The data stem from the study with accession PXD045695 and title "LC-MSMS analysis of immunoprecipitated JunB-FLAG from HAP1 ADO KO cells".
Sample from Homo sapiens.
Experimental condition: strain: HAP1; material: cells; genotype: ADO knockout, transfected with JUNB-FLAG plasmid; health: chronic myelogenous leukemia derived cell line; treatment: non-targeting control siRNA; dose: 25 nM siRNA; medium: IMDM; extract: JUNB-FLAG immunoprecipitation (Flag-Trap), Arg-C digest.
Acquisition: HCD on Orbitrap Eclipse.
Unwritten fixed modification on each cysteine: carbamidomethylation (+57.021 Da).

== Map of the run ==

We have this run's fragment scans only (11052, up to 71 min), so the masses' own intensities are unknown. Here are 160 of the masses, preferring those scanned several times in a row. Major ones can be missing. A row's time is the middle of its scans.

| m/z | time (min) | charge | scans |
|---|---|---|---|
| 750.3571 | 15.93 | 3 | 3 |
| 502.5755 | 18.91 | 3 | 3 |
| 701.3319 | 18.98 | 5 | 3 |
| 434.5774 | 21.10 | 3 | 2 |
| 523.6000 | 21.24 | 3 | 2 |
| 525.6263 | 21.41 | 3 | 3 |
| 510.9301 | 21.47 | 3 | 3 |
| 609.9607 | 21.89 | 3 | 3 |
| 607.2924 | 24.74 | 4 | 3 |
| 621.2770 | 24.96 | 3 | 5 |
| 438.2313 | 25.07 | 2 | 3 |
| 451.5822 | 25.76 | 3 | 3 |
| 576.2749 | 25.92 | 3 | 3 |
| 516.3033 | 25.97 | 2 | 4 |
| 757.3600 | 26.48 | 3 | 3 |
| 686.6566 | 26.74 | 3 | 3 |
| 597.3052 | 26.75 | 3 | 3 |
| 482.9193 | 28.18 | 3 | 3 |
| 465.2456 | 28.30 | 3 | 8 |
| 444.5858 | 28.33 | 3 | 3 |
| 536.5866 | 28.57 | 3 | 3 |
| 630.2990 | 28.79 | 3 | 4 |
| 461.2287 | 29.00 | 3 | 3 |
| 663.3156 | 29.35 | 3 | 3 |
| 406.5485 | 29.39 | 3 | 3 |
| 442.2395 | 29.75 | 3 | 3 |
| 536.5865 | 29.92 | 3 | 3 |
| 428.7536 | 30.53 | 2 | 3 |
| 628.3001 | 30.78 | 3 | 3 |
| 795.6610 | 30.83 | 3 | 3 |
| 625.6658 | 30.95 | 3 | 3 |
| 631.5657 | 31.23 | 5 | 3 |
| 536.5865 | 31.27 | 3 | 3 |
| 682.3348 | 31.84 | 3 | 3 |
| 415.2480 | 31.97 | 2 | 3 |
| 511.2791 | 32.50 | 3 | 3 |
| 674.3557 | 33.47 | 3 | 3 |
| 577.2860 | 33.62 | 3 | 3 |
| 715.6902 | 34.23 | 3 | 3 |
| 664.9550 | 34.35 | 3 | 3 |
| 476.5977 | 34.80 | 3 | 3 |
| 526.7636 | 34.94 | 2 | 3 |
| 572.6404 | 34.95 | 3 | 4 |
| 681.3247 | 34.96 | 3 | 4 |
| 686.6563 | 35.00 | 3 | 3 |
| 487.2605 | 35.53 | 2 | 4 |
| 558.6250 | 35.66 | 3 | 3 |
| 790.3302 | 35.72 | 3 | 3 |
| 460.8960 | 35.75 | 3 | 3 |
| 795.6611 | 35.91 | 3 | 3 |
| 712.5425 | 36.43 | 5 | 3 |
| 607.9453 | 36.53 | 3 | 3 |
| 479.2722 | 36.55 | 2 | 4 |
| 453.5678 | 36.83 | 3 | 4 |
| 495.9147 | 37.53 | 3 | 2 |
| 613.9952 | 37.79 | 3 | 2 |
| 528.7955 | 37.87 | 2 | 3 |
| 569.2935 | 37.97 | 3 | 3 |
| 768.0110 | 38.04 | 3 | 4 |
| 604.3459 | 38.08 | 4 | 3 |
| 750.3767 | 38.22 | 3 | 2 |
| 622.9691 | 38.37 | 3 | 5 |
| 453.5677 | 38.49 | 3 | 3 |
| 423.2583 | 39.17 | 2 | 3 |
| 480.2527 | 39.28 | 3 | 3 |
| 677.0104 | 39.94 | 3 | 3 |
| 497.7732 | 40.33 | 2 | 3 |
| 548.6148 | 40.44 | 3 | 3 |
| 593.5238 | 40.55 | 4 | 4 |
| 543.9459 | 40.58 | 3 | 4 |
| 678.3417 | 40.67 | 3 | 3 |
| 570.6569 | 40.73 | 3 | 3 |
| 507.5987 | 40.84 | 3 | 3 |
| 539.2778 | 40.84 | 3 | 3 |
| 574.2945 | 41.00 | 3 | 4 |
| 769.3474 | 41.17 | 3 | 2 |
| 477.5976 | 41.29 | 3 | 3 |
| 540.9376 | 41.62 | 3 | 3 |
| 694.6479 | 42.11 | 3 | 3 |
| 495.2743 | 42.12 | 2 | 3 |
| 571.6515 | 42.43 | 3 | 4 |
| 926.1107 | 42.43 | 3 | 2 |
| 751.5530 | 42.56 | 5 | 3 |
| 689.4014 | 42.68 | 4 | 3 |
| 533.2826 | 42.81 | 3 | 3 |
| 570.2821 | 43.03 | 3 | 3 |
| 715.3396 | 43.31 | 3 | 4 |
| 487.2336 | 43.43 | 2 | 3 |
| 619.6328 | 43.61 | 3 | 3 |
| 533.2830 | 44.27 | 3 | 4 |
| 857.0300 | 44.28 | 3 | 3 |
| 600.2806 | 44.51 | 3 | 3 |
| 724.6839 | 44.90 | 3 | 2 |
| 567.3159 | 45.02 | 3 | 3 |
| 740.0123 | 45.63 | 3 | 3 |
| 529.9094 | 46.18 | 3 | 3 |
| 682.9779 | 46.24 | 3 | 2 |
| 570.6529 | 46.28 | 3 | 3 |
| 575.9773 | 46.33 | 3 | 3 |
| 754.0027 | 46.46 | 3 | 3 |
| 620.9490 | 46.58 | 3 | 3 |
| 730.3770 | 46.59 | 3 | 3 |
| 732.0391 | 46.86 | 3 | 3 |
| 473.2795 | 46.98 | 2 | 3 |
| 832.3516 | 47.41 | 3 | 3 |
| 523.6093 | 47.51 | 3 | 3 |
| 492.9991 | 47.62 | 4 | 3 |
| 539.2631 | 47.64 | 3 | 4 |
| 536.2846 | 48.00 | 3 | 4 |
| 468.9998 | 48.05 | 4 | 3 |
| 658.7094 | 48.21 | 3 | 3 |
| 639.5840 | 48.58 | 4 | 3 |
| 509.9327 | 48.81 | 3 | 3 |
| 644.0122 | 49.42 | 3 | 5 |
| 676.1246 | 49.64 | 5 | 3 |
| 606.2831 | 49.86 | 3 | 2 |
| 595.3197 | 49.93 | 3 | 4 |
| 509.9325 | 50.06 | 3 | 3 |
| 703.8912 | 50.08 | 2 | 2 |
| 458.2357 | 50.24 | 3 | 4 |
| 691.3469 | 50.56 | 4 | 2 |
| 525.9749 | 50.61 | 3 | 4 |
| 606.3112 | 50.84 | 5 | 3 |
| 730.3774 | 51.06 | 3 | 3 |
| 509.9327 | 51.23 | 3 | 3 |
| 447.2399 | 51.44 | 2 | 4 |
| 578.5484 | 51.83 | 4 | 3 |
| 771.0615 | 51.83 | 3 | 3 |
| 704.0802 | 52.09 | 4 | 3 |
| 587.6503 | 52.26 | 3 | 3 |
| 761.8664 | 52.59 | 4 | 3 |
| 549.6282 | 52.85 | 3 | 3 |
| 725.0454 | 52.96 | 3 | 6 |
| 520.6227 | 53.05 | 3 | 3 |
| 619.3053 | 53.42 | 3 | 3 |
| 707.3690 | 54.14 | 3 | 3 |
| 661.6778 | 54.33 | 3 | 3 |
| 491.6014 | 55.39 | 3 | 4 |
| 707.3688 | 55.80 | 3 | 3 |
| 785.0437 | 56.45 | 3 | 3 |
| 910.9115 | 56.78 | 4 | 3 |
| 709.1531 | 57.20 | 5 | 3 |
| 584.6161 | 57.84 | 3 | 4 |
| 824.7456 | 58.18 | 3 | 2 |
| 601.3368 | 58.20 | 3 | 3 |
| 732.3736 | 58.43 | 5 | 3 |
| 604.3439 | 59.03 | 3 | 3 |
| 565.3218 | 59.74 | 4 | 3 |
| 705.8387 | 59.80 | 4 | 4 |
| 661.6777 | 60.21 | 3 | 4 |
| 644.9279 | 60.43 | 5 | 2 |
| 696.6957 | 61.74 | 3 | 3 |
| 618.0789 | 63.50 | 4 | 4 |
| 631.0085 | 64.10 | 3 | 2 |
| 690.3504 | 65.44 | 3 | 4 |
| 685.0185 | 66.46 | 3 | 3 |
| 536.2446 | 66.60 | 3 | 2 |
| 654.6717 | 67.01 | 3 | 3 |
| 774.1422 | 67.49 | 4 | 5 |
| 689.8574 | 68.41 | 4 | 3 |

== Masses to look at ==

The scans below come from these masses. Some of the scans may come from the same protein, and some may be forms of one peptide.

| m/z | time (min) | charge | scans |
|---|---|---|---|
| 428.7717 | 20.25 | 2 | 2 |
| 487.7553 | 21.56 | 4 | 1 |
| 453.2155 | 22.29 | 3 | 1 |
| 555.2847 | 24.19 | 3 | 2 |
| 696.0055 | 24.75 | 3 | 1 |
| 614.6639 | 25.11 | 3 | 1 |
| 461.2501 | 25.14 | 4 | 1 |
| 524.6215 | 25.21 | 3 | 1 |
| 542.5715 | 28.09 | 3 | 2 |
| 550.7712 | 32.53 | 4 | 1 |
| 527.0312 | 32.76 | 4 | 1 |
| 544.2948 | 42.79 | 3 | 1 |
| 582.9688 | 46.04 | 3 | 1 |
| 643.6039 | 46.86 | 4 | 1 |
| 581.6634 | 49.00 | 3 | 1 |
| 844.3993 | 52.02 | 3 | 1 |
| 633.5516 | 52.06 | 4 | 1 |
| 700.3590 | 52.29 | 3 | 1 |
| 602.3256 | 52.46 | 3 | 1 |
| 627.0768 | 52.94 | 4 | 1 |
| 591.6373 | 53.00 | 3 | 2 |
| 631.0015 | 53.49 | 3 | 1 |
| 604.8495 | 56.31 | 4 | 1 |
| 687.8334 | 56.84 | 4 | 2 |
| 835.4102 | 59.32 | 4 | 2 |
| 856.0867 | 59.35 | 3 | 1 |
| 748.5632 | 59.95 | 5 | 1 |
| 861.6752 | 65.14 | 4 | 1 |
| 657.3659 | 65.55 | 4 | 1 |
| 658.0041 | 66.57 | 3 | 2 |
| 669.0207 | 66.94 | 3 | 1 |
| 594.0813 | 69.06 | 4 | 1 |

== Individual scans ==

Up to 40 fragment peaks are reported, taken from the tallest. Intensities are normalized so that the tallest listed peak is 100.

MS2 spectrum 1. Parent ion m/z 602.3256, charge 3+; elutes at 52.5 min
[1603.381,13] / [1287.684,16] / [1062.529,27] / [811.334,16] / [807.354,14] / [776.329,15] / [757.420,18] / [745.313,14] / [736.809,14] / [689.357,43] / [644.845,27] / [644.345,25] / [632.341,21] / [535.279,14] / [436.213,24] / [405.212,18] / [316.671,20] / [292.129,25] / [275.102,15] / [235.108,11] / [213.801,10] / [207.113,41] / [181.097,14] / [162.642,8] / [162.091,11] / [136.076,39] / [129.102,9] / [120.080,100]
Best match: YQLLPKMEIGPVSSSR - firm, 99%
Protein: Elongator complex protein 4 (ELP4, Q96EB1)
Identified fragments:
136.076  immonium Y
275.102  b2-NH3
292.129  b2
316.671  y6++
405.212  b3
436.213  y4
535.279  y5
632.341  y6
644.345  y12++
644.845  y12++ 13C
689.357  y7
757.420  y14++
1062.529  y10
1287.684  y12

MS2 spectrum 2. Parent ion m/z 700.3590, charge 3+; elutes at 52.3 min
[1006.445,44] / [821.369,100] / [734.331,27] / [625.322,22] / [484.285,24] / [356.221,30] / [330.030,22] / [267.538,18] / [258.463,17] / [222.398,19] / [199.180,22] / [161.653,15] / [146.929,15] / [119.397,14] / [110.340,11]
Best match: ILEIQLSPAQNASSEEVDR - tentative, 60%
Protein: Zinc finger protein 589 (ZNF589, Q86UQ0), if the peptide is right
Identified fragments:
199.180  a2
356.221  b3
734.331  y6
821.369  y7
1006.445  y9

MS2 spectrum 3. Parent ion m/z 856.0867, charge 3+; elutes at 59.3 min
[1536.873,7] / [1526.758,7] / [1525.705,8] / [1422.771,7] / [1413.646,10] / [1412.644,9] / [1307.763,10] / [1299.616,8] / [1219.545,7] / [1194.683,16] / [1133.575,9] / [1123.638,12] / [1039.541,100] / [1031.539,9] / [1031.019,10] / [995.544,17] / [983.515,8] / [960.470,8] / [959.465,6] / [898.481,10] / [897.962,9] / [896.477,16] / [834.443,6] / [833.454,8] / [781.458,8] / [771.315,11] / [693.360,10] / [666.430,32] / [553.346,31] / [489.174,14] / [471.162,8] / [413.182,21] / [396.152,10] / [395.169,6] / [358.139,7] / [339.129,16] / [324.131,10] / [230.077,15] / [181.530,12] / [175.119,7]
Best match: GGDAGMP[Oxidation]GIEENDLAKVDDLPPALR - good, 95% or GGDAGM[Oxidation]PGIEENDLAKVDDLPPALR - speculative, 5%
Protein: Protein GOLM2 (GOLM2, Q6P4E1)
Identified fragments (first sequence):
175.119  y1
230.077  b3
358.139  b5
471.162  b6-H2O
489.174  b6
553.346  y5
666.430  y6
781.458  y7
833.454  y15++
896.477  y8
897.962  y16++
995.544  y9
1031.019  y19-NH3++
1039.541  y19++
1123.638  y10
1133.575  y21++
1194.683  y11
1307.763  y12
1422.771  y13

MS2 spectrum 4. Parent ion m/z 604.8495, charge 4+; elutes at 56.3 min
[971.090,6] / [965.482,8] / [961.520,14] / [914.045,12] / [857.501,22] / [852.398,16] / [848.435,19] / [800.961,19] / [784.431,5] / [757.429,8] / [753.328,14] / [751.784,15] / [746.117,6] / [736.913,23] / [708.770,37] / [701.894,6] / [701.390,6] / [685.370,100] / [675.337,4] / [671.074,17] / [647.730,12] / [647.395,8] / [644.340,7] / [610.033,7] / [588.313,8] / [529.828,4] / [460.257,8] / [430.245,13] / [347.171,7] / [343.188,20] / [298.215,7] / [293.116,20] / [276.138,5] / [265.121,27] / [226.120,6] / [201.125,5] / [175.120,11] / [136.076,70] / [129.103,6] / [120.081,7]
Best match: YELALILKAMQRPETAATLKR - firm, 99%
Protein: Small ribosomal subunit protein bS6m (MRPS6, P82932)
Identified fragments:
136.076  immonium Y
175.120  y1
265.121  a2
293.116  b2
298.215  internal-LAL
647.395  y17+++
647.730  y17+++ 13C
671.074  y18+++
701.390  y12++
701.894  y12++ 13C
708.770  y19+++
736.913  y13++
751.784  y20+++
800.961  y14++
857.501  y15++
914.045  y16++
Looks chimeric with: FQAEGGYVLYPQIGDR, charge 3, m/z 604.97; its peaks: b2 276.138, y3 347.171, y4 460.257, y5 588.313, y6 685.370, b7 753.328, y7 848.435, b8 852.398, y8 961.520, b9 965.482

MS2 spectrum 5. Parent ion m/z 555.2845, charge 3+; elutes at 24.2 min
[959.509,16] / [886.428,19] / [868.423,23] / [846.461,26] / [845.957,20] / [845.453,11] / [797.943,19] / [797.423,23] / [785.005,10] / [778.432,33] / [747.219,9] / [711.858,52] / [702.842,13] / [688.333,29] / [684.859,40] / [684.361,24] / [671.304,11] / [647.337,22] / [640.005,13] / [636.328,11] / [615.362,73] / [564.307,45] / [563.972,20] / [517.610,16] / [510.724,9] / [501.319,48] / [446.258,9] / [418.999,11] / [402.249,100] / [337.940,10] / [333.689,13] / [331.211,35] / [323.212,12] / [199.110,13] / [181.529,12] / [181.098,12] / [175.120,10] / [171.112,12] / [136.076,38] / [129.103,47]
Best match: TKSQGGEPTYNVAVGR - good, 90%
Protein: Profilin-2 (PFN2, P35080)
Identified fragments:
136.076  immonium Y
171.112  internal-VA
175.120  y1
181.098  internal-PT-H2O
199.110  internal-PT
331.211  y3
402.249  y4
501.319  y5
615.362  y6
671.304  b7-NH3
688.333  b7
778.432  y7
868.423  b9-H2O
886.428  b9
959.509  y9-NH3

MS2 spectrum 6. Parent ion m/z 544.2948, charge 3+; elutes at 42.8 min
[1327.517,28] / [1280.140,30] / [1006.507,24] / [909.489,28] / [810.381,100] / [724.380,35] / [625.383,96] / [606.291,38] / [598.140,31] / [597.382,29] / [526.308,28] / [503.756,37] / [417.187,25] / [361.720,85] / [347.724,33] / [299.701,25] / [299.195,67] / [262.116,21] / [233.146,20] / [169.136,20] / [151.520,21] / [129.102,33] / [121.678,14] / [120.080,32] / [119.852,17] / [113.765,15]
Best match: LAARNVPVGFGESWK - good, 90%
Protein: Uracil-DNA glycosylase (UNG, P13051)
Identified fragments:
120.080  immonium F
129.102  y1-H2O
361.720  b7++
503.756  y9++
526.308  b5
597.382  a6
606.291  y5
625.383  b6
810.381  y7
1006.507  y9

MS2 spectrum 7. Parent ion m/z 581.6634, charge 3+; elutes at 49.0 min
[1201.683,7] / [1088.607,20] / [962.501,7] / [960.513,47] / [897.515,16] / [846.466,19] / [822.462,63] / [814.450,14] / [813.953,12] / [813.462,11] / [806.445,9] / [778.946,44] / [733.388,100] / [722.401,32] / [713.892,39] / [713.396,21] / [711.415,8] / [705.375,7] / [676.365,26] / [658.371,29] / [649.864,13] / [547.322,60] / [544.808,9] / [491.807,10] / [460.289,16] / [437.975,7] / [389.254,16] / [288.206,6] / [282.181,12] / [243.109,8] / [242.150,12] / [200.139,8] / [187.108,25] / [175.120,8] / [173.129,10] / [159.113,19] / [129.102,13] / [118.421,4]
Best match: VSLQNLKNLGESATLR - firm, 99%
Protein: Zinc finger HIT domain-containing protein 3 (ZNHIT3, Q15649)
Identified fragments:
159.113  a2
175.120  y1
187.108  b2
242.150  internal-LQ
243.109  internal-QN
282.181  b3-H2O
288.206  y2
389.254  y3
460.289  y4
544.808  y10++
547.322  y5
649.864  y12-NH3++
658.371  y12++
676.365  y6
713.396  y13-H2O++
713.892  y13-NH3++
722.401  y13++
733.388  y7
778.946  y14++
813.462  y15-H2O++
813.953  y15-NH3++
814.450  y15-NH3++ 13C
822.462  y15++
846.466  y8
897.515  b8
960.513  y9
1088.607  y10
1201.683  y11

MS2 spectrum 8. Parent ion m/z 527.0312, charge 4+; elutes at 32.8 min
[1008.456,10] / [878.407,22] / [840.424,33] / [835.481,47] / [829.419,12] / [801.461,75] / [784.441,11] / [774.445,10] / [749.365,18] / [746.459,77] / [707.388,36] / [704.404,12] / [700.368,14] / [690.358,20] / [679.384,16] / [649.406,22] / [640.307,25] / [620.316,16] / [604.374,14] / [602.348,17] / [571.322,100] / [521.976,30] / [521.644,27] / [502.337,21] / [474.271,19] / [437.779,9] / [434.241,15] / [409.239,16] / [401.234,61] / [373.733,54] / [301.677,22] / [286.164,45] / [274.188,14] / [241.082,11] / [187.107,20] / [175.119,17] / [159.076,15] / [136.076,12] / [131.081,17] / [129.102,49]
Best match: ASGDVQTMKISSVPNSLSKR - good, 90%
Protein: DENN domain-containing protein 4C (DENND4C, Q5VZ89)
Identified fragments:
131.081  a2
159.076  b2
175.119  y1
401.234  y7++
704.404  y6
749.365  b15-H2O++
774.445  y14++
784.441  y7-NH3
801.461  y7
Looks chimeric with: KAAYWEEEPAEVR, charge 3, m/z 526.59; its peaks: y2 274.188, b4 434.241, y4 474.271, y5 571.322, b5 620.316, b7 878.407

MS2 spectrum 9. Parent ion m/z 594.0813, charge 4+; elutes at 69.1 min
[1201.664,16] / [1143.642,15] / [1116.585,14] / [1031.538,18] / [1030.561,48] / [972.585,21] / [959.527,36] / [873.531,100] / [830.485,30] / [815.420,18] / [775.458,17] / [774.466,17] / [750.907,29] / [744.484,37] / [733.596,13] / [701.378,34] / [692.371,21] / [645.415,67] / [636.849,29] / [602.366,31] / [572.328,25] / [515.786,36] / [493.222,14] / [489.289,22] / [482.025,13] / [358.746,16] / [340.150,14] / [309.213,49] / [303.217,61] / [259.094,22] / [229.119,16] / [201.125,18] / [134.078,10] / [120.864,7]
Best match: VLRYLVEVEELAEEVLADKR - firm, 99%
Protein: p53 and DNA damage-regulated protein 1 (PDRG1, Q9NUG6)
Identified fragments:
201.125  internal-VE-CO
229.119  internal-VE
259.094  internal-EE
303.217  y2
489.289  y4
515.786  y9++
572.328  y10++
602.366  y5
636.849  y11++
645.415  b5
692.371  y12-H2O++
701.378  y12++
744.484  b6
750.907  y13++
815.420  y14++
830.485  y7
873.531  b7
959.527  y8
972.585  b8
1030.561  y9
1143.642  y10

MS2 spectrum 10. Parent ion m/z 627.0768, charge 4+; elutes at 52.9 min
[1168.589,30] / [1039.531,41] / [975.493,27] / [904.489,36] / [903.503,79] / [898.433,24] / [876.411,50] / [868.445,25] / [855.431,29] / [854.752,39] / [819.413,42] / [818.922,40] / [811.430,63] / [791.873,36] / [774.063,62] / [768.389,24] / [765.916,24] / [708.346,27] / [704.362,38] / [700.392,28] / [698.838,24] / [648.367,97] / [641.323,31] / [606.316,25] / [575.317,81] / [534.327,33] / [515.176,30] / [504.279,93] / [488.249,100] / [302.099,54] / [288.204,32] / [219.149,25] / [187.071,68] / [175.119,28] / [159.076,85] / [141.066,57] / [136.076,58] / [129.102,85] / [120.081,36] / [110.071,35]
Best match: STTKVGNIEIKDLMVGDEASELR - good, 90%
Protein: Actin-related protein 2 (ACTR2, P61160)
Identified fragments:
175.119  y1
288.204  y2
302.099  internal-GDE
488.249  y9++
504.279  y4
575.317  y5
700.392  b13++
704.362  y6
765.916  b14++
876.411  y8
975.493  y9

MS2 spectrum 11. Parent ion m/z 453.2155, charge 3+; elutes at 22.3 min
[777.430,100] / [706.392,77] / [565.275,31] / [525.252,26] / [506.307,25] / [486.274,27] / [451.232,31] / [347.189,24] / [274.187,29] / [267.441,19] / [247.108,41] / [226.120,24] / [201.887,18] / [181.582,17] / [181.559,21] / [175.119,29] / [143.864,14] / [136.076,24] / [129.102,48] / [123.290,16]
Best match: QYQMNKNFER - good, 90%
Protein: IQ motif and SEC7 domain-containing protein 1 (IQSEC1, Q6DN90)
Identified fragments:
136.076  immonium Y
175.119  y1
226.120  y3++
347.189  y5++
451.232  y3
525.252  y8-NH3++
565.275  y4

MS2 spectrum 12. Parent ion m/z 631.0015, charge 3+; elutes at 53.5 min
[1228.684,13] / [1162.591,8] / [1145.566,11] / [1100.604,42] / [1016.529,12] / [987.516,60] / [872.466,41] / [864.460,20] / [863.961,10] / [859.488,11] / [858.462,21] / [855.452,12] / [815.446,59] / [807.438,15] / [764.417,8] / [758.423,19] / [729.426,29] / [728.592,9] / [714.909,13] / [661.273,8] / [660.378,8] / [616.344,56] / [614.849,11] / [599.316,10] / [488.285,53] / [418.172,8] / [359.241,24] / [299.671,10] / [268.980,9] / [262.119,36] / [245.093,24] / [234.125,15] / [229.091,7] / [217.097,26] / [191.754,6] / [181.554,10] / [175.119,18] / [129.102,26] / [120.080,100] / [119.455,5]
Best match: FNNSSLKIEELQEALR - firm, 99%
Protein: Protein Hook homolog 3 (HOOK3, Q86VS8)
Identified fragments:
120.080  immonium F
175.119  y1
229.091  internal-NN
234.125  a2
245.093  b2-NH3
262.119  b2
299.671  y5-H2O++
359.241  y3
488.285  y4
599.316  y5-NH3
614.849  y10++
616.344  y5
714.909  y12++
729.426  y6
758.423  y13++
815.446  y14++
858.462  y7
863.961  y15-NH3++
864.460  y15-NH3++ 13C
872.466  y15++
987.516  y8
1100.604  y9
1228.684  y10

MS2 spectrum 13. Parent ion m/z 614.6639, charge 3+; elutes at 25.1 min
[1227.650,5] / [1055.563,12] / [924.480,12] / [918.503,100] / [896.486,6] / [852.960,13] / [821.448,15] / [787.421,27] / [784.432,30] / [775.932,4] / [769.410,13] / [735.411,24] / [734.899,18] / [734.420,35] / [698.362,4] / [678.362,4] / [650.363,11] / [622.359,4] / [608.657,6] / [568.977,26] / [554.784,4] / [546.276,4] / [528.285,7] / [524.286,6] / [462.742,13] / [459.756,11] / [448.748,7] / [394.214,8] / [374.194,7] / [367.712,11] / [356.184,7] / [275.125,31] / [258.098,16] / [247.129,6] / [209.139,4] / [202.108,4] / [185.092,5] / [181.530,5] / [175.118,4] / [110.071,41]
Best match: HHVLQTAHPSPLSVYR - firm, 99%
Protein: Uracil-DNA glycosylase (UNG, P13051)
Identified fragments:
110.071  immonium H
175.118  y1
185.092  internal-PS
247.129  a2
275.125  b2
356.184  b3-H2O
367.712  y6++
374.194  b3
394.214  b7++
459.756  y8++
462.742  b8++
524.286  y4
528.285  y9++
546.276  b10-NH3++
554.784  b10++
568.977  y15+++
608.657  p-H2O+++
678.362  y12++
734.420  y6
734.899  y13++
769.410  b7-H2O
784.432  y14++
787.421  b7
821.448  y7
852.960  y15++
896.486  a8
918.503  y8
924.480  b8
1055.563  y9
1227.650  y11

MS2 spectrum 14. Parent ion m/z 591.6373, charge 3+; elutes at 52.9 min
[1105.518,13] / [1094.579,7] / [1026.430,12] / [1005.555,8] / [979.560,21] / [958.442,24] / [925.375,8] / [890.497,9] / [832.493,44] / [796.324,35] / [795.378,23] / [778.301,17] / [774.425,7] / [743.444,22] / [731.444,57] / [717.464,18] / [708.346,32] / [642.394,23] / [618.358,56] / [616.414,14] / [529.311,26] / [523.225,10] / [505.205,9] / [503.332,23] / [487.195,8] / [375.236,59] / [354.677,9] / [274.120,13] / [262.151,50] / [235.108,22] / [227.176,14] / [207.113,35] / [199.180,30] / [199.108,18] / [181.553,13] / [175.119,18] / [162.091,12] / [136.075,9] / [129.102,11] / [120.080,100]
Best match: LLAAVEAFYSPPSHDR - good, 90%
Protein: Calcium homeostasis endoplasmic reticulum protein (CHERP, Q8IWX8)
Identified fragments:
120.080  immonium F
136.075  immonium Y
175.119  y1
199.180  a2
227.176  b2
354.677  y6++
708.346  y6
795.378  y7
958.442  y8
1105.518  y9

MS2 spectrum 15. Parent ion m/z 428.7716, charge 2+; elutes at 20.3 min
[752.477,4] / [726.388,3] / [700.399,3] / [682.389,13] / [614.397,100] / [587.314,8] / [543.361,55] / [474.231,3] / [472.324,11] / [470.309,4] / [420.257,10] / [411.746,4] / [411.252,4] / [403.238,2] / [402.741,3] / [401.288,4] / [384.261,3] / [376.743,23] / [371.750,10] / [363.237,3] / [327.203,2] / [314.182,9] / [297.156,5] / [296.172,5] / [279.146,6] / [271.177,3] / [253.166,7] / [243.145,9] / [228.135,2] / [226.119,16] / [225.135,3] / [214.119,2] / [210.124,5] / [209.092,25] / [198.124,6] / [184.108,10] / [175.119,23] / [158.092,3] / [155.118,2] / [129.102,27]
Best match: NKAAALLR - firm, 99%
Protein: Uracil-DNA glycosylase (UNG, P13051)
Identified fragments:
158.092  y1-NH3
175.119  y1
184.108  b4-H2O++
214.119  internal-AAA
225.135  b2-H2O
226.119  b2-NH3
243.145  b2
271.177  y2-NH3
296.172  b3-H2O
297.156  b3-NH3
314.182  b3
327.203  internal-AAAL
363.237  y7-NH3++
371.750  y7++
384.261  y3-NH3
401.288  y3
420.257  p-NH3++
472.324  y4
543.361  y5
614.397  y6
Looks chimeric with: LRISPDR, charge 2, m/z 428.75; its peaks: b4 470.309, y4 474.231, y5 587.314, b6 682.389

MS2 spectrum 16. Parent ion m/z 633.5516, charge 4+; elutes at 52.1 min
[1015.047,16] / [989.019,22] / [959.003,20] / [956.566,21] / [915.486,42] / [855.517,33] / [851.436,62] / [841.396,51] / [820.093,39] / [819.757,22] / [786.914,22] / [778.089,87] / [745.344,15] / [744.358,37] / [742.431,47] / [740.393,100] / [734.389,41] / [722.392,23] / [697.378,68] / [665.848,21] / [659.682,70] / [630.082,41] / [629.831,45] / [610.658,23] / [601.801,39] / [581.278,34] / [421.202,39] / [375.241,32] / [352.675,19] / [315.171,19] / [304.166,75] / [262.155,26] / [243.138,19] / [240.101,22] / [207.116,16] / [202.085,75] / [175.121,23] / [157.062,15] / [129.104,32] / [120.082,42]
Best match: DKWDQYKGVGVALDDPYENYR - tentative, 60%
Protein: Calcium homeostasis endoplasmic reticulum protein (CHERP, Q8IWX8), if the peptide is right
Identified fragments:
175.121  y1
421.202  y6++
581.278  y4
841.396  y6

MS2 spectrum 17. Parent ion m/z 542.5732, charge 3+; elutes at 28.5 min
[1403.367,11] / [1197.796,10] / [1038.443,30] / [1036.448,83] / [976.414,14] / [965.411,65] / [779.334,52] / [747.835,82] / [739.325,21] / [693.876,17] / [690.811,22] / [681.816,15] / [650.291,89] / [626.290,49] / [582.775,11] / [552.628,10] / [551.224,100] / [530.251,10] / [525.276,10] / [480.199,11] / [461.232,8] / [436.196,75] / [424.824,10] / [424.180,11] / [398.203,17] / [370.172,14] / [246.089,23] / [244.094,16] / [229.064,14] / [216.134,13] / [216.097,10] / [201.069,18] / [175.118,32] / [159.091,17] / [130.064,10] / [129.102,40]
Best match: MNESKAWEVDTCR - firm, 99%
Protein: Coatomer subunit alpha (COPA, P53621)
Identified fragments:
159.091  immonium W
175.118  y1
216.097  internal-NE-CO
216.134  internal-SK
229.064  b2-NH3
244.094  internal-NE
246.089  b2
436.196  y3
480.199  b8-NH3++
551.224  y4
582.775  y9++
626.290  y10++
650.291  y5
690.811  y11++
739.325  y12-NH3++
747.835  y12++
779.334  y6
965.411  y7
976.414  b8
1036.448  y8

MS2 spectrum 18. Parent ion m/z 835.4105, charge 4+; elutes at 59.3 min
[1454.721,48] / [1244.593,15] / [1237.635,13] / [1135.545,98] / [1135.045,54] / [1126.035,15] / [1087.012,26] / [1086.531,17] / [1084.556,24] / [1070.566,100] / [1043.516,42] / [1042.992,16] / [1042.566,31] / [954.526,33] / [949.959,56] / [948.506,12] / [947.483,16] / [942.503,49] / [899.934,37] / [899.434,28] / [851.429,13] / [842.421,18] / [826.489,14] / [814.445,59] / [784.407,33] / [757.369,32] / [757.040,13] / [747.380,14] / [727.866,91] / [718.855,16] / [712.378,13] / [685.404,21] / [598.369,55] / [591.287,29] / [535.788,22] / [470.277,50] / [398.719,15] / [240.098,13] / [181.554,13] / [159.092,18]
Best match: RSLLQSEQQPSWTDDLPLCHLSGVGSASNR - firm, 99%
Protein: TGF-beta-activated kinase 1 and MAP3K7-binding protein 1 (TAB1, Q15750)
Identified fragments:
159.092  immonium W
398.719  b7-H2O++
535.788  b9++
591.287  y6
598.369  b5
685.404  b6
718.855  y14-H2O++
727.866  y14++
747.380  y8
757.040  y21+++
757.369  y21+++ 13C
784.407  y15++
814.445  b7
899.434  y17++
899.934  y17++ 13C
942.503  b8
947.483  y10
949.959  y18++
1042.566  a9
1042.992  y19++
1070.566  b9
1084.556  y11
1126.035  y21-H2O++
1135.045  y21++
1135.545  y21++ 13C
1237.635  b11-NH3
1244.593  y12
1454.721  y14

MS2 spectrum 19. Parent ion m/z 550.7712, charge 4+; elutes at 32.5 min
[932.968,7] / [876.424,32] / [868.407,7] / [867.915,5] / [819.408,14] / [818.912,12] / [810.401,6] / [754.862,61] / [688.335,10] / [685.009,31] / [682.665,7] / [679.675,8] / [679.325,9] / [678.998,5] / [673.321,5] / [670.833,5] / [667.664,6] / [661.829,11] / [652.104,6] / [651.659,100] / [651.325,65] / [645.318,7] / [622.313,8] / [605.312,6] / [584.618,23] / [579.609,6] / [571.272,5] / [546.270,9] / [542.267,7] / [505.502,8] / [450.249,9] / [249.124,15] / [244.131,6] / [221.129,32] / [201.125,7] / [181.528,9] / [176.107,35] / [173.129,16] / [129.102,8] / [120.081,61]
Best match: FTSLDKGENGTLSREDFQR - good, 90%
Protein: Calcineurin B homologous protein 1 (CHP1, Q99653)
Identified fragments:
120.081  immonium F
173.129  internal-SL-CO
201.125  internal-SL
221.129  a2
244.131  internal-DK
249.124  b2
450.249  y3
546.270  y14+++
584.618  y15+++
622.313  y16+++
651.325  y17+++
651.659  y17+++ 13C
661.829  y11++
685.009  y18+++
754.862  y13++
810.401  y14-NH3++
818.912  y14++
819.408  y14++ 13C
867.915  y15-NH3++
876.424  y15++
932.968  y16++

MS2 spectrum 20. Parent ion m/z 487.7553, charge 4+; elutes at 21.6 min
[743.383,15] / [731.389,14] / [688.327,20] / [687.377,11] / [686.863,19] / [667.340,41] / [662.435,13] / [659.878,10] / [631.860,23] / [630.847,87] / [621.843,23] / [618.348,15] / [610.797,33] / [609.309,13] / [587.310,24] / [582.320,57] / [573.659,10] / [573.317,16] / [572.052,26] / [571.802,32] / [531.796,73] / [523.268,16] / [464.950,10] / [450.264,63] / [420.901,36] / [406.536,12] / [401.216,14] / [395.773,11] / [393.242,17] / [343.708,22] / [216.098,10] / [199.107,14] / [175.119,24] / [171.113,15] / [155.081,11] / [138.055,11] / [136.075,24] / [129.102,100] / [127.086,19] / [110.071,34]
Best match: TKSQGGEPTYNVAVGRAGR - good, 90%
Protein: Profilin-2 (PFN2, P35080)
Identified fragments:
136.075  immonium Y
171.113  internal-VA
175.119  y1
199.107  internal-PT
216.098  internal-SQ
343.708  y7++
393.242  y8++
401.216  internal-KSQG
420.901  y12+++
450.264  y9++
531.796  y10++
573.317  y11-H2O++
582.320  y11++
621.843  y12-H2O++
630.847  y12++
688.327  b7
743.383  y15-H2O++

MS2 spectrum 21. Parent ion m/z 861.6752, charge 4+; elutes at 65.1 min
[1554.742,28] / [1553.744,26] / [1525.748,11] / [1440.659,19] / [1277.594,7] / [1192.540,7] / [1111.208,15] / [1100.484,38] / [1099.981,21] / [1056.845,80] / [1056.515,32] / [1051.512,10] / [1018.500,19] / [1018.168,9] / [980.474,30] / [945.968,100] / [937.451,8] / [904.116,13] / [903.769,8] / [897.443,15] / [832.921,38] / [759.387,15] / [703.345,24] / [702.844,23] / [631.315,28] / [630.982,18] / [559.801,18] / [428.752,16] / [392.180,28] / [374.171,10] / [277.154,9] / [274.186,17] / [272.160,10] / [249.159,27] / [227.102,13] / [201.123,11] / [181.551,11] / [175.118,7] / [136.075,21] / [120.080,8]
Best match: LYDITEGERESFLPEFINGDFDSIRPEVR - firm, 99%
Protein: Thiamine pyrophosphokinase 1 (TPK1, Q9H3S4)
Identified fragments:
120.080  immonium F
136.075  immonium Y
175.118  y1
201.123  internal-SI
227.102  internal-PE
249.159  a2
274.186  y2
277.154  b2
374.171  b3-H2O
392.180  b3
428.752  y7++
559.801  y9++
630.982  y16+++
631.315  y16+++ 13C
702.844  y12++
703.345  y12++ 13C
759.387  y13++
832.921  y14++
897.443  y15++
937.451  y16-NH3++
945.968  y16++
980.474  y25+++
1018.168  y26+++
1018.500  y26+++ 13C
1056.515  y27+++
1056.845  y27+++ 13C
1440.659  b12
1525.748  a13
1553.744  b13
1554.742  b13 13C

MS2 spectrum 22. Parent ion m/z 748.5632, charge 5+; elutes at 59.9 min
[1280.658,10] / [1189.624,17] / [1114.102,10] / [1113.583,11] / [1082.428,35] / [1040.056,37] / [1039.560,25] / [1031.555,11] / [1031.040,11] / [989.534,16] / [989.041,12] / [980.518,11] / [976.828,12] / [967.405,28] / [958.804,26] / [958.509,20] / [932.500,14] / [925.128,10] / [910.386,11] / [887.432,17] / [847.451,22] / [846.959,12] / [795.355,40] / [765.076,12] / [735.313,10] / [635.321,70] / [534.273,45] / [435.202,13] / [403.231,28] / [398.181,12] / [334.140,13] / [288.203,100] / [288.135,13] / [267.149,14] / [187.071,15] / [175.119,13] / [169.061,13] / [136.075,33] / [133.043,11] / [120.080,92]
Best match: EGFFTNGLTLGAKKCSVIRDSLYVDGDCTMDIR - good, 90%
Protein: Profilin-2 (PFN2, P35080)
Identified fragments:
120.080  immonium F
133.043  immonium C(cam)
136.075  immonium Y
169.061  b2-H2O
175.119  y1
187.071  b2
288.203  y2
334.140  b3
398.181  y6++
403.231  y3
534.273  y4
635.321  y5
735.313  b7-H2O
795.355  y6
910.386  y7
967.405  y8
1031.555  b19-H2O++
1082.428  y9
1189.624  b22-NH3++

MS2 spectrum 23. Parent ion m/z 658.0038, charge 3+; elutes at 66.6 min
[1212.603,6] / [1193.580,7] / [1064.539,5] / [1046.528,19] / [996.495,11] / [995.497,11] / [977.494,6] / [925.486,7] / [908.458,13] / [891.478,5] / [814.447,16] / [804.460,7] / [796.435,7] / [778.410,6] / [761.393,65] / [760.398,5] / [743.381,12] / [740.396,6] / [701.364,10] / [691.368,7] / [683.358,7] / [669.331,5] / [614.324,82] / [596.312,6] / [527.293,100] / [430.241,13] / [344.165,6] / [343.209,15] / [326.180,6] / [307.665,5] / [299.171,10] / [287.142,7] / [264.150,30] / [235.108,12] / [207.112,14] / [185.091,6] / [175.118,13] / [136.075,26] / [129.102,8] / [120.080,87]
Best match: [Acetyl]-MIGQKTLYSFFSPSPAR - firm, 99%
Protein: Uracil-DNA glycosylase (UNG, P13051)
Identified fragments:
120.080  immonium F
136.075  immonium Y
175.118  y1
185.091  internal-SP
207.112  y4-NH3++
235.108  internal-SF
264.150  y5++
287.142  b2
299.171  internal-IGQ
307.665  y6++
326.180  y3-NH3
343.209  y3
344.165  b3
430.241  y4
527.293  y5
596.312  y6-H2O
614.324  y6
683.358  b6-H2O
701.364  b6
743.381  y7-H2O
761.393  y7
796.435  b7-H2O
814.447  b7
908.458  y8
995.497  y9
996.495  y9 13C
1046.528  b9-H2O
1064.539  b9

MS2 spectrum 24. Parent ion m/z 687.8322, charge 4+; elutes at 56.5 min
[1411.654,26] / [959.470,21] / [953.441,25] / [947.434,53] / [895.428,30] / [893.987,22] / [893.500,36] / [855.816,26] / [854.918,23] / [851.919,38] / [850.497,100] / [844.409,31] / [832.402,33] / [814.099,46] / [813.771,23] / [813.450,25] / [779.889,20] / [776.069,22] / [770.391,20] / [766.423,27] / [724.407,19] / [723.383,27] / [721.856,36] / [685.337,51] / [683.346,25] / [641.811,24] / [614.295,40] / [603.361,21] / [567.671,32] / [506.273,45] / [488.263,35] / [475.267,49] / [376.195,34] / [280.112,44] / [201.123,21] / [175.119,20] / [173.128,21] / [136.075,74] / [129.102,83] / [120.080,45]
Best match: PAHSLPPGEDGRVEPYVDFAEFYR - good, 90%
Protein: TGF-beta-activated kinase 1 and MAP3K7-binding protein 1 (TAB1, Q15750)
Identified fragments:
120.080  immonium F
136.075  immonium Y
175.119  y1
488.263  b5-H2O
506.273  b5
614.295  y4
685.337  y5
721.856  b14++
770.391  b15++
832.402  y6
851.919  b16++
947.434  y7

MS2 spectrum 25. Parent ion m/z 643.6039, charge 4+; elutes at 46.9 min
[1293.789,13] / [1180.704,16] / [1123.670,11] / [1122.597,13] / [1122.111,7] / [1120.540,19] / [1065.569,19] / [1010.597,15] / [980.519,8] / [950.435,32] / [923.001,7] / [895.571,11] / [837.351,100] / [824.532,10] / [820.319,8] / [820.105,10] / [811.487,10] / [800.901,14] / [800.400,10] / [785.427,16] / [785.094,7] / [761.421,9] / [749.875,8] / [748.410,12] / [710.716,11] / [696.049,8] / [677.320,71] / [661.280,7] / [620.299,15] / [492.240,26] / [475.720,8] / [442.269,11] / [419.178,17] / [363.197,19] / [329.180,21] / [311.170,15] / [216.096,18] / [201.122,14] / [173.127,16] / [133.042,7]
Best match: LSQLGLDAGKIKQVGIICGQESTR - firm, 99%
Protein: TGF-beta-activated kinase 1 and MAP3K7-binding protein 1 (TAB1, Q15750)
Identified fragments:
133.042  immonium C(cam)
173.127  a2
201.122  b2
216.096  internal-SQ
311.170  b3-H2O
329.180  b3
363.197  y3
419.178  y7++
442.269  b4
475.720  y8++
492.240  y4
620.299  y5
677.320  y6
710.716  y20+++
748.410  y21+++
811.487  b16++
820.105  y23+++
820.319  y7-NH3
837.351  y7
923.001  y17++
950.435  y8
980.519  y18++
1065.569  y20++
1120.540  y10
1122.111  y21++

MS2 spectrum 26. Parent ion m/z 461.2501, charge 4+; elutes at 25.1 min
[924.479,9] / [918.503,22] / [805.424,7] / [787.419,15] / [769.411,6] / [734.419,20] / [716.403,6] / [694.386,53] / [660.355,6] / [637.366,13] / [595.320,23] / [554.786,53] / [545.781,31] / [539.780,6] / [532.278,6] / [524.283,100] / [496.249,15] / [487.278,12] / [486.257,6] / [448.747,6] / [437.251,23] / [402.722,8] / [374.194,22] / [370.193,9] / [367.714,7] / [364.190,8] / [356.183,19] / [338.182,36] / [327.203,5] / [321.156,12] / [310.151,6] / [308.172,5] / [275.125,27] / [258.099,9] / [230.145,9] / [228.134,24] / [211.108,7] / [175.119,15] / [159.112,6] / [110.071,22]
Same neutral mass as scan 13, at another charge and at about the same time. The peaks in common include that scan's b7, b8, b10++, y1, y4, y6, y6++ and y8.
Best match: HHVLQTAHPSPLSVYR - firm, 99%
Protein: Uracil-DNA glycosylase (UNG, P13051)
Identified fragments:
110.071  immonium H
175.119  y1
275.125  b2
308.172  b5++
310.151  internal-TAH
321.156  y2-NH3
338.182  y2
356.183  b3-H2O
367.714  y6++
370.193  b10+++
374.194  b3
437.251  y3
487.278  b4
524.283  y4
545.781  b10-H2O++
554.786  b10++
637.366  y5
716.403  y6-H2O
734.419  y6
769.411  b7-H2O
787.419  b7
918.503  y8
924.479  b8
Looks chimeric with: VQVVGTYR, charge 2, m/z 461.26; its peaks: b2 228.134, b3 327.203, y4 496.249, y5 595.320, y6 694.386

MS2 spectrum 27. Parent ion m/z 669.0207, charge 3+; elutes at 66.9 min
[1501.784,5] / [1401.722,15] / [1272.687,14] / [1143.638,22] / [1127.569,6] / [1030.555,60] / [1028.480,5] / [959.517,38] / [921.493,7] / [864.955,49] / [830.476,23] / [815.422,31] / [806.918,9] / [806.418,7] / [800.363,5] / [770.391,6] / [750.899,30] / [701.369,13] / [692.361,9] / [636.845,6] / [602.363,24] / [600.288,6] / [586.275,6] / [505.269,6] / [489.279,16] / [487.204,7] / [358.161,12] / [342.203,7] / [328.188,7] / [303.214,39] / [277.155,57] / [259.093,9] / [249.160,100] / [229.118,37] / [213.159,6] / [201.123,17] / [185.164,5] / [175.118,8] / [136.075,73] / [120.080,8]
Compared with scan 9, this peptide measures about 368.26 Da lighter. Shared peaks include scan 9's y7, y8, y9, y10, y11++, y12++, y13++ and y14++. Moved by the same mass: scan 9's b5 to 277.155 (b2 here), b7 to 505.269 (b4 here).
Best match: YLVEVEELAEEVLADKR - firm, 99%
Protein: p53 and DNA damage-regulated protein 1 (PDRG1, Q9NUG6)
Identified fragments:
136.075  immonium Y
175.118  y1
185.164  internal-LV-CO
201.123  internal-VE-CO
213.159  internal-LV
229.118  internal-VE
249.160  a2
259.093  internal-EE
277.155  b2
303.214  y2
328.188  internal-VEV
342.203  internal-LVE
358.161  internal-EVE
487.204  internal-EVEE
489.279  y4
505.269  b4
602.363  y5
636.845  y11++
692.361  y12-H2O++
701.369  y12++
750.899  y13++
806.418  y14-H2O++
806.918  y14-H2O++ 13C
815.422  y14++
830.476  y7
864.955  y15++
921.493  y16++
959.517  y8
1030.555  y9
1143.638  y10
1272.687  y11
1401.722  y12

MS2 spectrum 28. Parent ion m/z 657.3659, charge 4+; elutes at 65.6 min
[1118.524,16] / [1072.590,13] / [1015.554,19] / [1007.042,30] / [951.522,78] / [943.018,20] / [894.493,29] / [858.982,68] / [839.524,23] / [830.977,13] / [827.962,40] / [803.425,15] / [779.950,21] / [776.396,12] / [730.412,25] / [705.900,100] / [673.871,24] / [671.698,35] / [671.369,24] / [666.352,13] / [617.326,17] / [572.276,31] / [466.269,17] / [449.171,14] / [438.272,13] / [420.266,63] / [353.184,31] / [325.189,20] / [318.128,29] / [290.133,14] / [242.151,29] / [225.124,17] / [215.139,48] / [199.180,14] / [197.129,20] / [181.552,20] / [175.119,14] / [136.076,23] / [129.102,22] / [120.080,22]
Best match: EIGAILQNAGTVILELSKEKTNER - good, 90%
Protein: Mediator of RNA polymerase II transcription subunit 11 (MED11, Q9P086)
Identified fragments:
175.119  y1
215.139  a2
225.124  b2-H2O
242.151  internal-LQ
353.184  b4-H2O
466.269  b5-H2O
617.326  y10++
673.871  y11++
730.412  y12++
776.396  y6
779.950  y13++
858.982  y15++
894.493  y16++
943.018  y17-NH3++
951.522  y17++
1007.042  y18-NH3++
1015.554  y18++

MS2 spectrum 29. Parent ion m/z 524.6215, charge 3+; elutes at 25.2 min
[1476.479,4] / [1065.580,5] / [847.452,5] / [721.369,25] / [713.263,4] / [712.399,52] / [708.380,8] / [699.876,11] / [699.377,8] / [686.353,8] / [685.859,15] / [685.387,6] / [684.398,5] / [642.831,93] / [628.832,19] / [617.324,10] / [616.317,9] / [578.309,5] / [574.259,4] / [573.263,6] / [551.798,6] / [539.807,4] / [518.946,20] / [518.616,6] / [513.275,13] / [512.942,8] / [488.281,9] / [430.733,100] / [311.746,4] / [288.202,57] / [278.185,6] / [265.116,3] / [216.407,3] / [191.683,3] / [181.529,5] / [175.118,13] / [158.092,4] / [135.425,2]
Best match: LARELESREAELR - firm, 99%
Protein: MICOS complex subunit MIC25 (CHCHD6, Q9BRQ6)
Identified fragments:
158.092  y1-NH3
175.118  y1
288.202  y2
430.733  y7++
488.281  y4
518.616  p-H2O+++
518.946  p-NH3+++
551.798  y9++
578.309  b10++
616.317  y10++
617.324  y5
642.831  b11++
685.859  y11-NH3++
699.377  b12++
699.876  b12++ 13C
712.399  b6
721.369  y12-NH3++

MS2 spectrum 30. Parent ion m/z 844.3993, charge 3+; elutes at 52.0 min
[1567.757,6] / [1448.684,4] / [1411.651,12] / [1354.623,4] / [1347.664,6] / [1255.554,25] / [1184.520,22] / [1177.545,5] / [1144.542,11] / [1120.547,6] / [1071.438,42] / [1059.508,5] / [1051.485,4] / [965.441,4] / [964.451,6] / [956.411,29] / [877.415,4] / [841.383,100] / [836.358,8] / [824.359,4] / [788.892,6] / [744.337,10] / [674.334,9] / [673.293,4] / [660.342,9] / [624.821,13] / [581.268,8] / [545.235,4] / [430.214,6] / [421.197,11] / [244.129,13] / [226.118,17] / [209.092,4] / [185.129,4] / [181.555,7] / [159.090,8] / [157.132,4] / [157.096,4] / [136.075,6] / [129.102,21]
Best match: DKWDQYKGVGVALDDPYENYR - firm, 99%
Protein: Calcium homeostasis endoplasmic reticulum protein (CHERP, Q8IWX8)
Identified fragments:
129.102  internal-GV-CO
136.075  immonium Y
157.096  internal-GV
157.132  internal-AL-CO
159.090  immonium W
185.129  internal-AL
226.118  b2-H2O
244.129  b2
421.197  y6++
430.214  b3
545.235  b4
581.268  y4
673.293  b5
674.334  b12++
744.337  y5
824.359  y6-NH3
836.358  b6
841.383  y6
956.411  y7
964.451  b7
1051.485  y18++
1071.438  y8
1120.547  b9
1144.542  y19++
1177.545  b10
1184.520  y9
1255.554  y10
1347.664  b12
1354.623  y11
1411.651  y12
1567.757  y14

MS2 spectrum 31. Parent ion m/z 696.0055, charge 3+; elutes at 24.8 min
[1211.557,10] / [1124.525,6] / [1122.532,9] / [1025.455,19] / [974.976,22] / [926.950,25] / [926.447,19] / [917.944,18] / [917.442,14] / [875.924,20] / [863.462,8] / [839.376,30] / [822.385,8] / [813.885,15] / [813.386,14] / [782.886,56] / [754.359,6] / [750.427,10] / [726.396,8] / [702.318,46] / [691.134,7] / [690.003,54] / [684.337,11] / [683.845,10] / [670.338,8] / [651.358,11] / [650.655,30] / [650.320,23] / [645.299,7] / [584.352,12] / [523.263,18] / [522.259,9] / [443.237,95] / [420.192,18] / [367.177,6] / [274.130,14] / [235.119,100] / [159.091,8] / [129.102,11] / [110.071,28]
Best match: HPTWPQKSVWHGSDPNGR - firm, 99%
Protein: Collagen alpha-1(XVIII) chain (COL18A1, P39060)
Identified fragments:
110.071  immonium H
159.091  immonium W
235.119  b2
420.192  y8++
443.237  y4
645.299  y6
650.320  y17+++
650.655  y17+++ 13C
683.845  b11-H2O++
684.337  b11-NH3++
690.003  p-H2O+++
702.318  y7
726.396  internal-PQKSVW
782.886  y14++
813.386  b14-H2O++
813.885  b14-H2O++ 13C
822.385  b14++
839.376  y8
875.924  y15++
917.442  y16-H2O++
917.944  y16-NH3++
926.447  y16++
926.950  y16++ 13C
974.976  y17++
1025.455  y9
1124.525  y10
1211.557  y11

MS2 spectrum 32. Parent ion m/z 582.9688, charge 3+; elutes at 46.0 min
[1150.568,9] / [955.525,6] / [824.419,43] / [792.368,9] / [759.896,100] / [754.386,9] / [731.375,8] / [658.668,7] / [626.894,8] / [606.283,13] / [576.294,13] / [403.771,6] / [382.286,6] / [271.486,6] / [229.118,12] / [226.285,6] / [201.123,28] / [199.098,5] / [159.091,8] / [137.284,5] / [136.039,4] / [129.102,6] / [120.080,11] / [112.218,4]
Best match: VEGGVRPLFWSTNER - good, 90%
Protein: Zinc finger protein 589 (ZNF589, Q86UQ0)
Identified fragments:
120.080  immonium F
159.091  immonium W
201.123  a2
229.118  b2
606.283  y5
731.375  y12++
759.896  y13++
792.368  y6
824.419  y14++
955.525  b9

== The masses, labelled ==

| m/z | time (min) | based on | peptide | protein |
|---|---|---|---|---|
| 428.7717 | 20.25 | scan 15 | NKAAALLR | UNG |
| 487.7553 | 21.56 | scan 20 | TKSQGGEPTYNVAVGRAGR | PFN2 |
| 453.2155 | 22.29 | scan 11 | QYQMNKNFER | IQSEC1 |
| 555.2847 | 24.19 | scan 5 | TKSQGGEPTYNVAVGR | PFN2 |
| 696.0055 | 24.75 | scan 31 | HPTWPQKSVWHGSDPNGR | COL18A1 |
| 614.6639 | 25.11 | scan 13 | HHVLQTAHPSPLSVYR | UNG |
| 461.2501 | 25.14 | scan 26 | HHVLQTAHPSPLSVYR | UNG |
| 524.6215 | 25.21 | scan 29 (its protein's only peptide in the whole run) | LARELESREAELR | CHCHD6 (rests on one peptide) |
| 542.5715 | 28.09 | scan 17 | MNESKAWEVDTCR | COPA |
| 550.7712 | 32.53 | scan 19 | FTSLDKGENGTLSREDFQR | CHP1 |
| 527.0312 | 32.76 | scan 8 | ASGDVQTMKISSVPNSLSKR | DENND4C |
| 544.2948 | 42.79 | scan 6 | LAARNVPVGFGESWK | UNG |
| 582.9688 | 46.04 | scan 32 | VEGGVRPLFWSTNER | ZNF589 |
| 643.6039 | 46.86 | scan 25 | LSQLGLDAGKIKQVGIICGQESTR | TAB1 |
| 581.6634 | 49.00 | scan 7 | VSLQNLKNLGESATLR | ZNHIT3 |
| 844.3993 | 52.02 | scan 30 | DKWDQYKGVGVALDDPYENYR | CHERP |
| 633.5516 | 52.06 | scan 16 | DKWDQYKGVGVALDDPYENYR (uncertain) | CHERP, if the peptide is right |
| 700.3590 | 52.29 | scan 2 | ILEIQLSPAQNASSEEVDR (uncertain) | ZNF589, if the peptide is right |
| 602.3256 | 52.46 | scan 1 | YQLLPKMEIGPVSSSR | ELP4 |
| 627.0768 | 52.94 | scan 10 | STTKVGNIEIKDLMVGDEASELR | ACTR2 |
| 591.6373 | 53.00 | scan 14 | LLAAVEAFYSPPSHDR | CHERP |
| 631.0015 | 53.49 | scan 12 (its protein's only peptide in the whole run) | FNNSSLKIEELQEALR | HOOK3 (rests on one peptide) |
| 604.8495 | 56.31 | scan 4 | YELALILKAMQRPETAATLKR | MRPS6 |
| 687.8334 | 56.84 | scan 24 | PAHSLPPGEDGRVEPYVDFAEFYR | TAB1 |
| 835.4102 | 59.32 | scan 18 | RSLLQSEQQPSWTDDLPLCHLSGVGSASNR | TAB1 |
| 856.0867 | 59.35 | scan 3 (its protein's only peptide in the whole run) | GGDAGMP[Oxidation]GIEENDLAKVDDLPPALR (site uncertain) | GOLM2 (rests on one peptide) |
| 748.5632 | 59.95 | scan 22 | EGFFTNGLTLGAKKCSVIRDSLYVDGDCTMDIR | PFN2 |
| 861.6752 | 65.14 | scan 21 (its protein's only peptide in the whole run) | LYDITEGERESFLPEFINGDFDSIRPEVR | TPK1 (rests on one peptide) |
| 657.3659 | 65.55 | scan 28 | EIGAILQNAGTVILELSKEKTNER | MED11 |
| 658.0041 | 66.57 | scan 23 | [Acetyl]-MIGQKTLYSFFSPSPAR | UNG |
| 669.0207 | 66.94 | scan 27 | YLVEVEELAEEVLADKR | PDRG1 |
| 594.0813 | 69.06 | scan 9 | VLRYLVEVEELAEEVLADKR | PDRG1 |

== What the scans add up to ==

- Scans 5, 20 and 22: 3 peptides of Profilin-2 (PFN2, P35080). These scans cover residues 57-108 of its 140 residues.
- Scans 6, 13, 15, 23 and 26: 4 peptides of Uracil-DNA glycosylase (UNG, P13051). These scans cover residues 1-17, 77-99 and 270-285 of its 313 residues.
- Scans 9 and 27: 2 peptides of p53 and DNA damage-regulated protein 1 (PDRG1, Q9NUG6). These scans cover residues 9-28 of its 133 residues.
- Scans 14 and 30: 2 peptides of Calcium homeostasis endoplasmic reticulum protein (CHERP, Q8IWX8). These scans cover residues 686-701 and 878-898 of its 916 residues. Scan 16 may belong here too.
- Scans 18, 24 and 25: 3 peptides of TGF-beta-activated kinase 1 and MAP3K7-binding protein 1 (TAB1, Q15750). These scans cover residues 6-35, 218-241 and 466-489 of its 504 residues.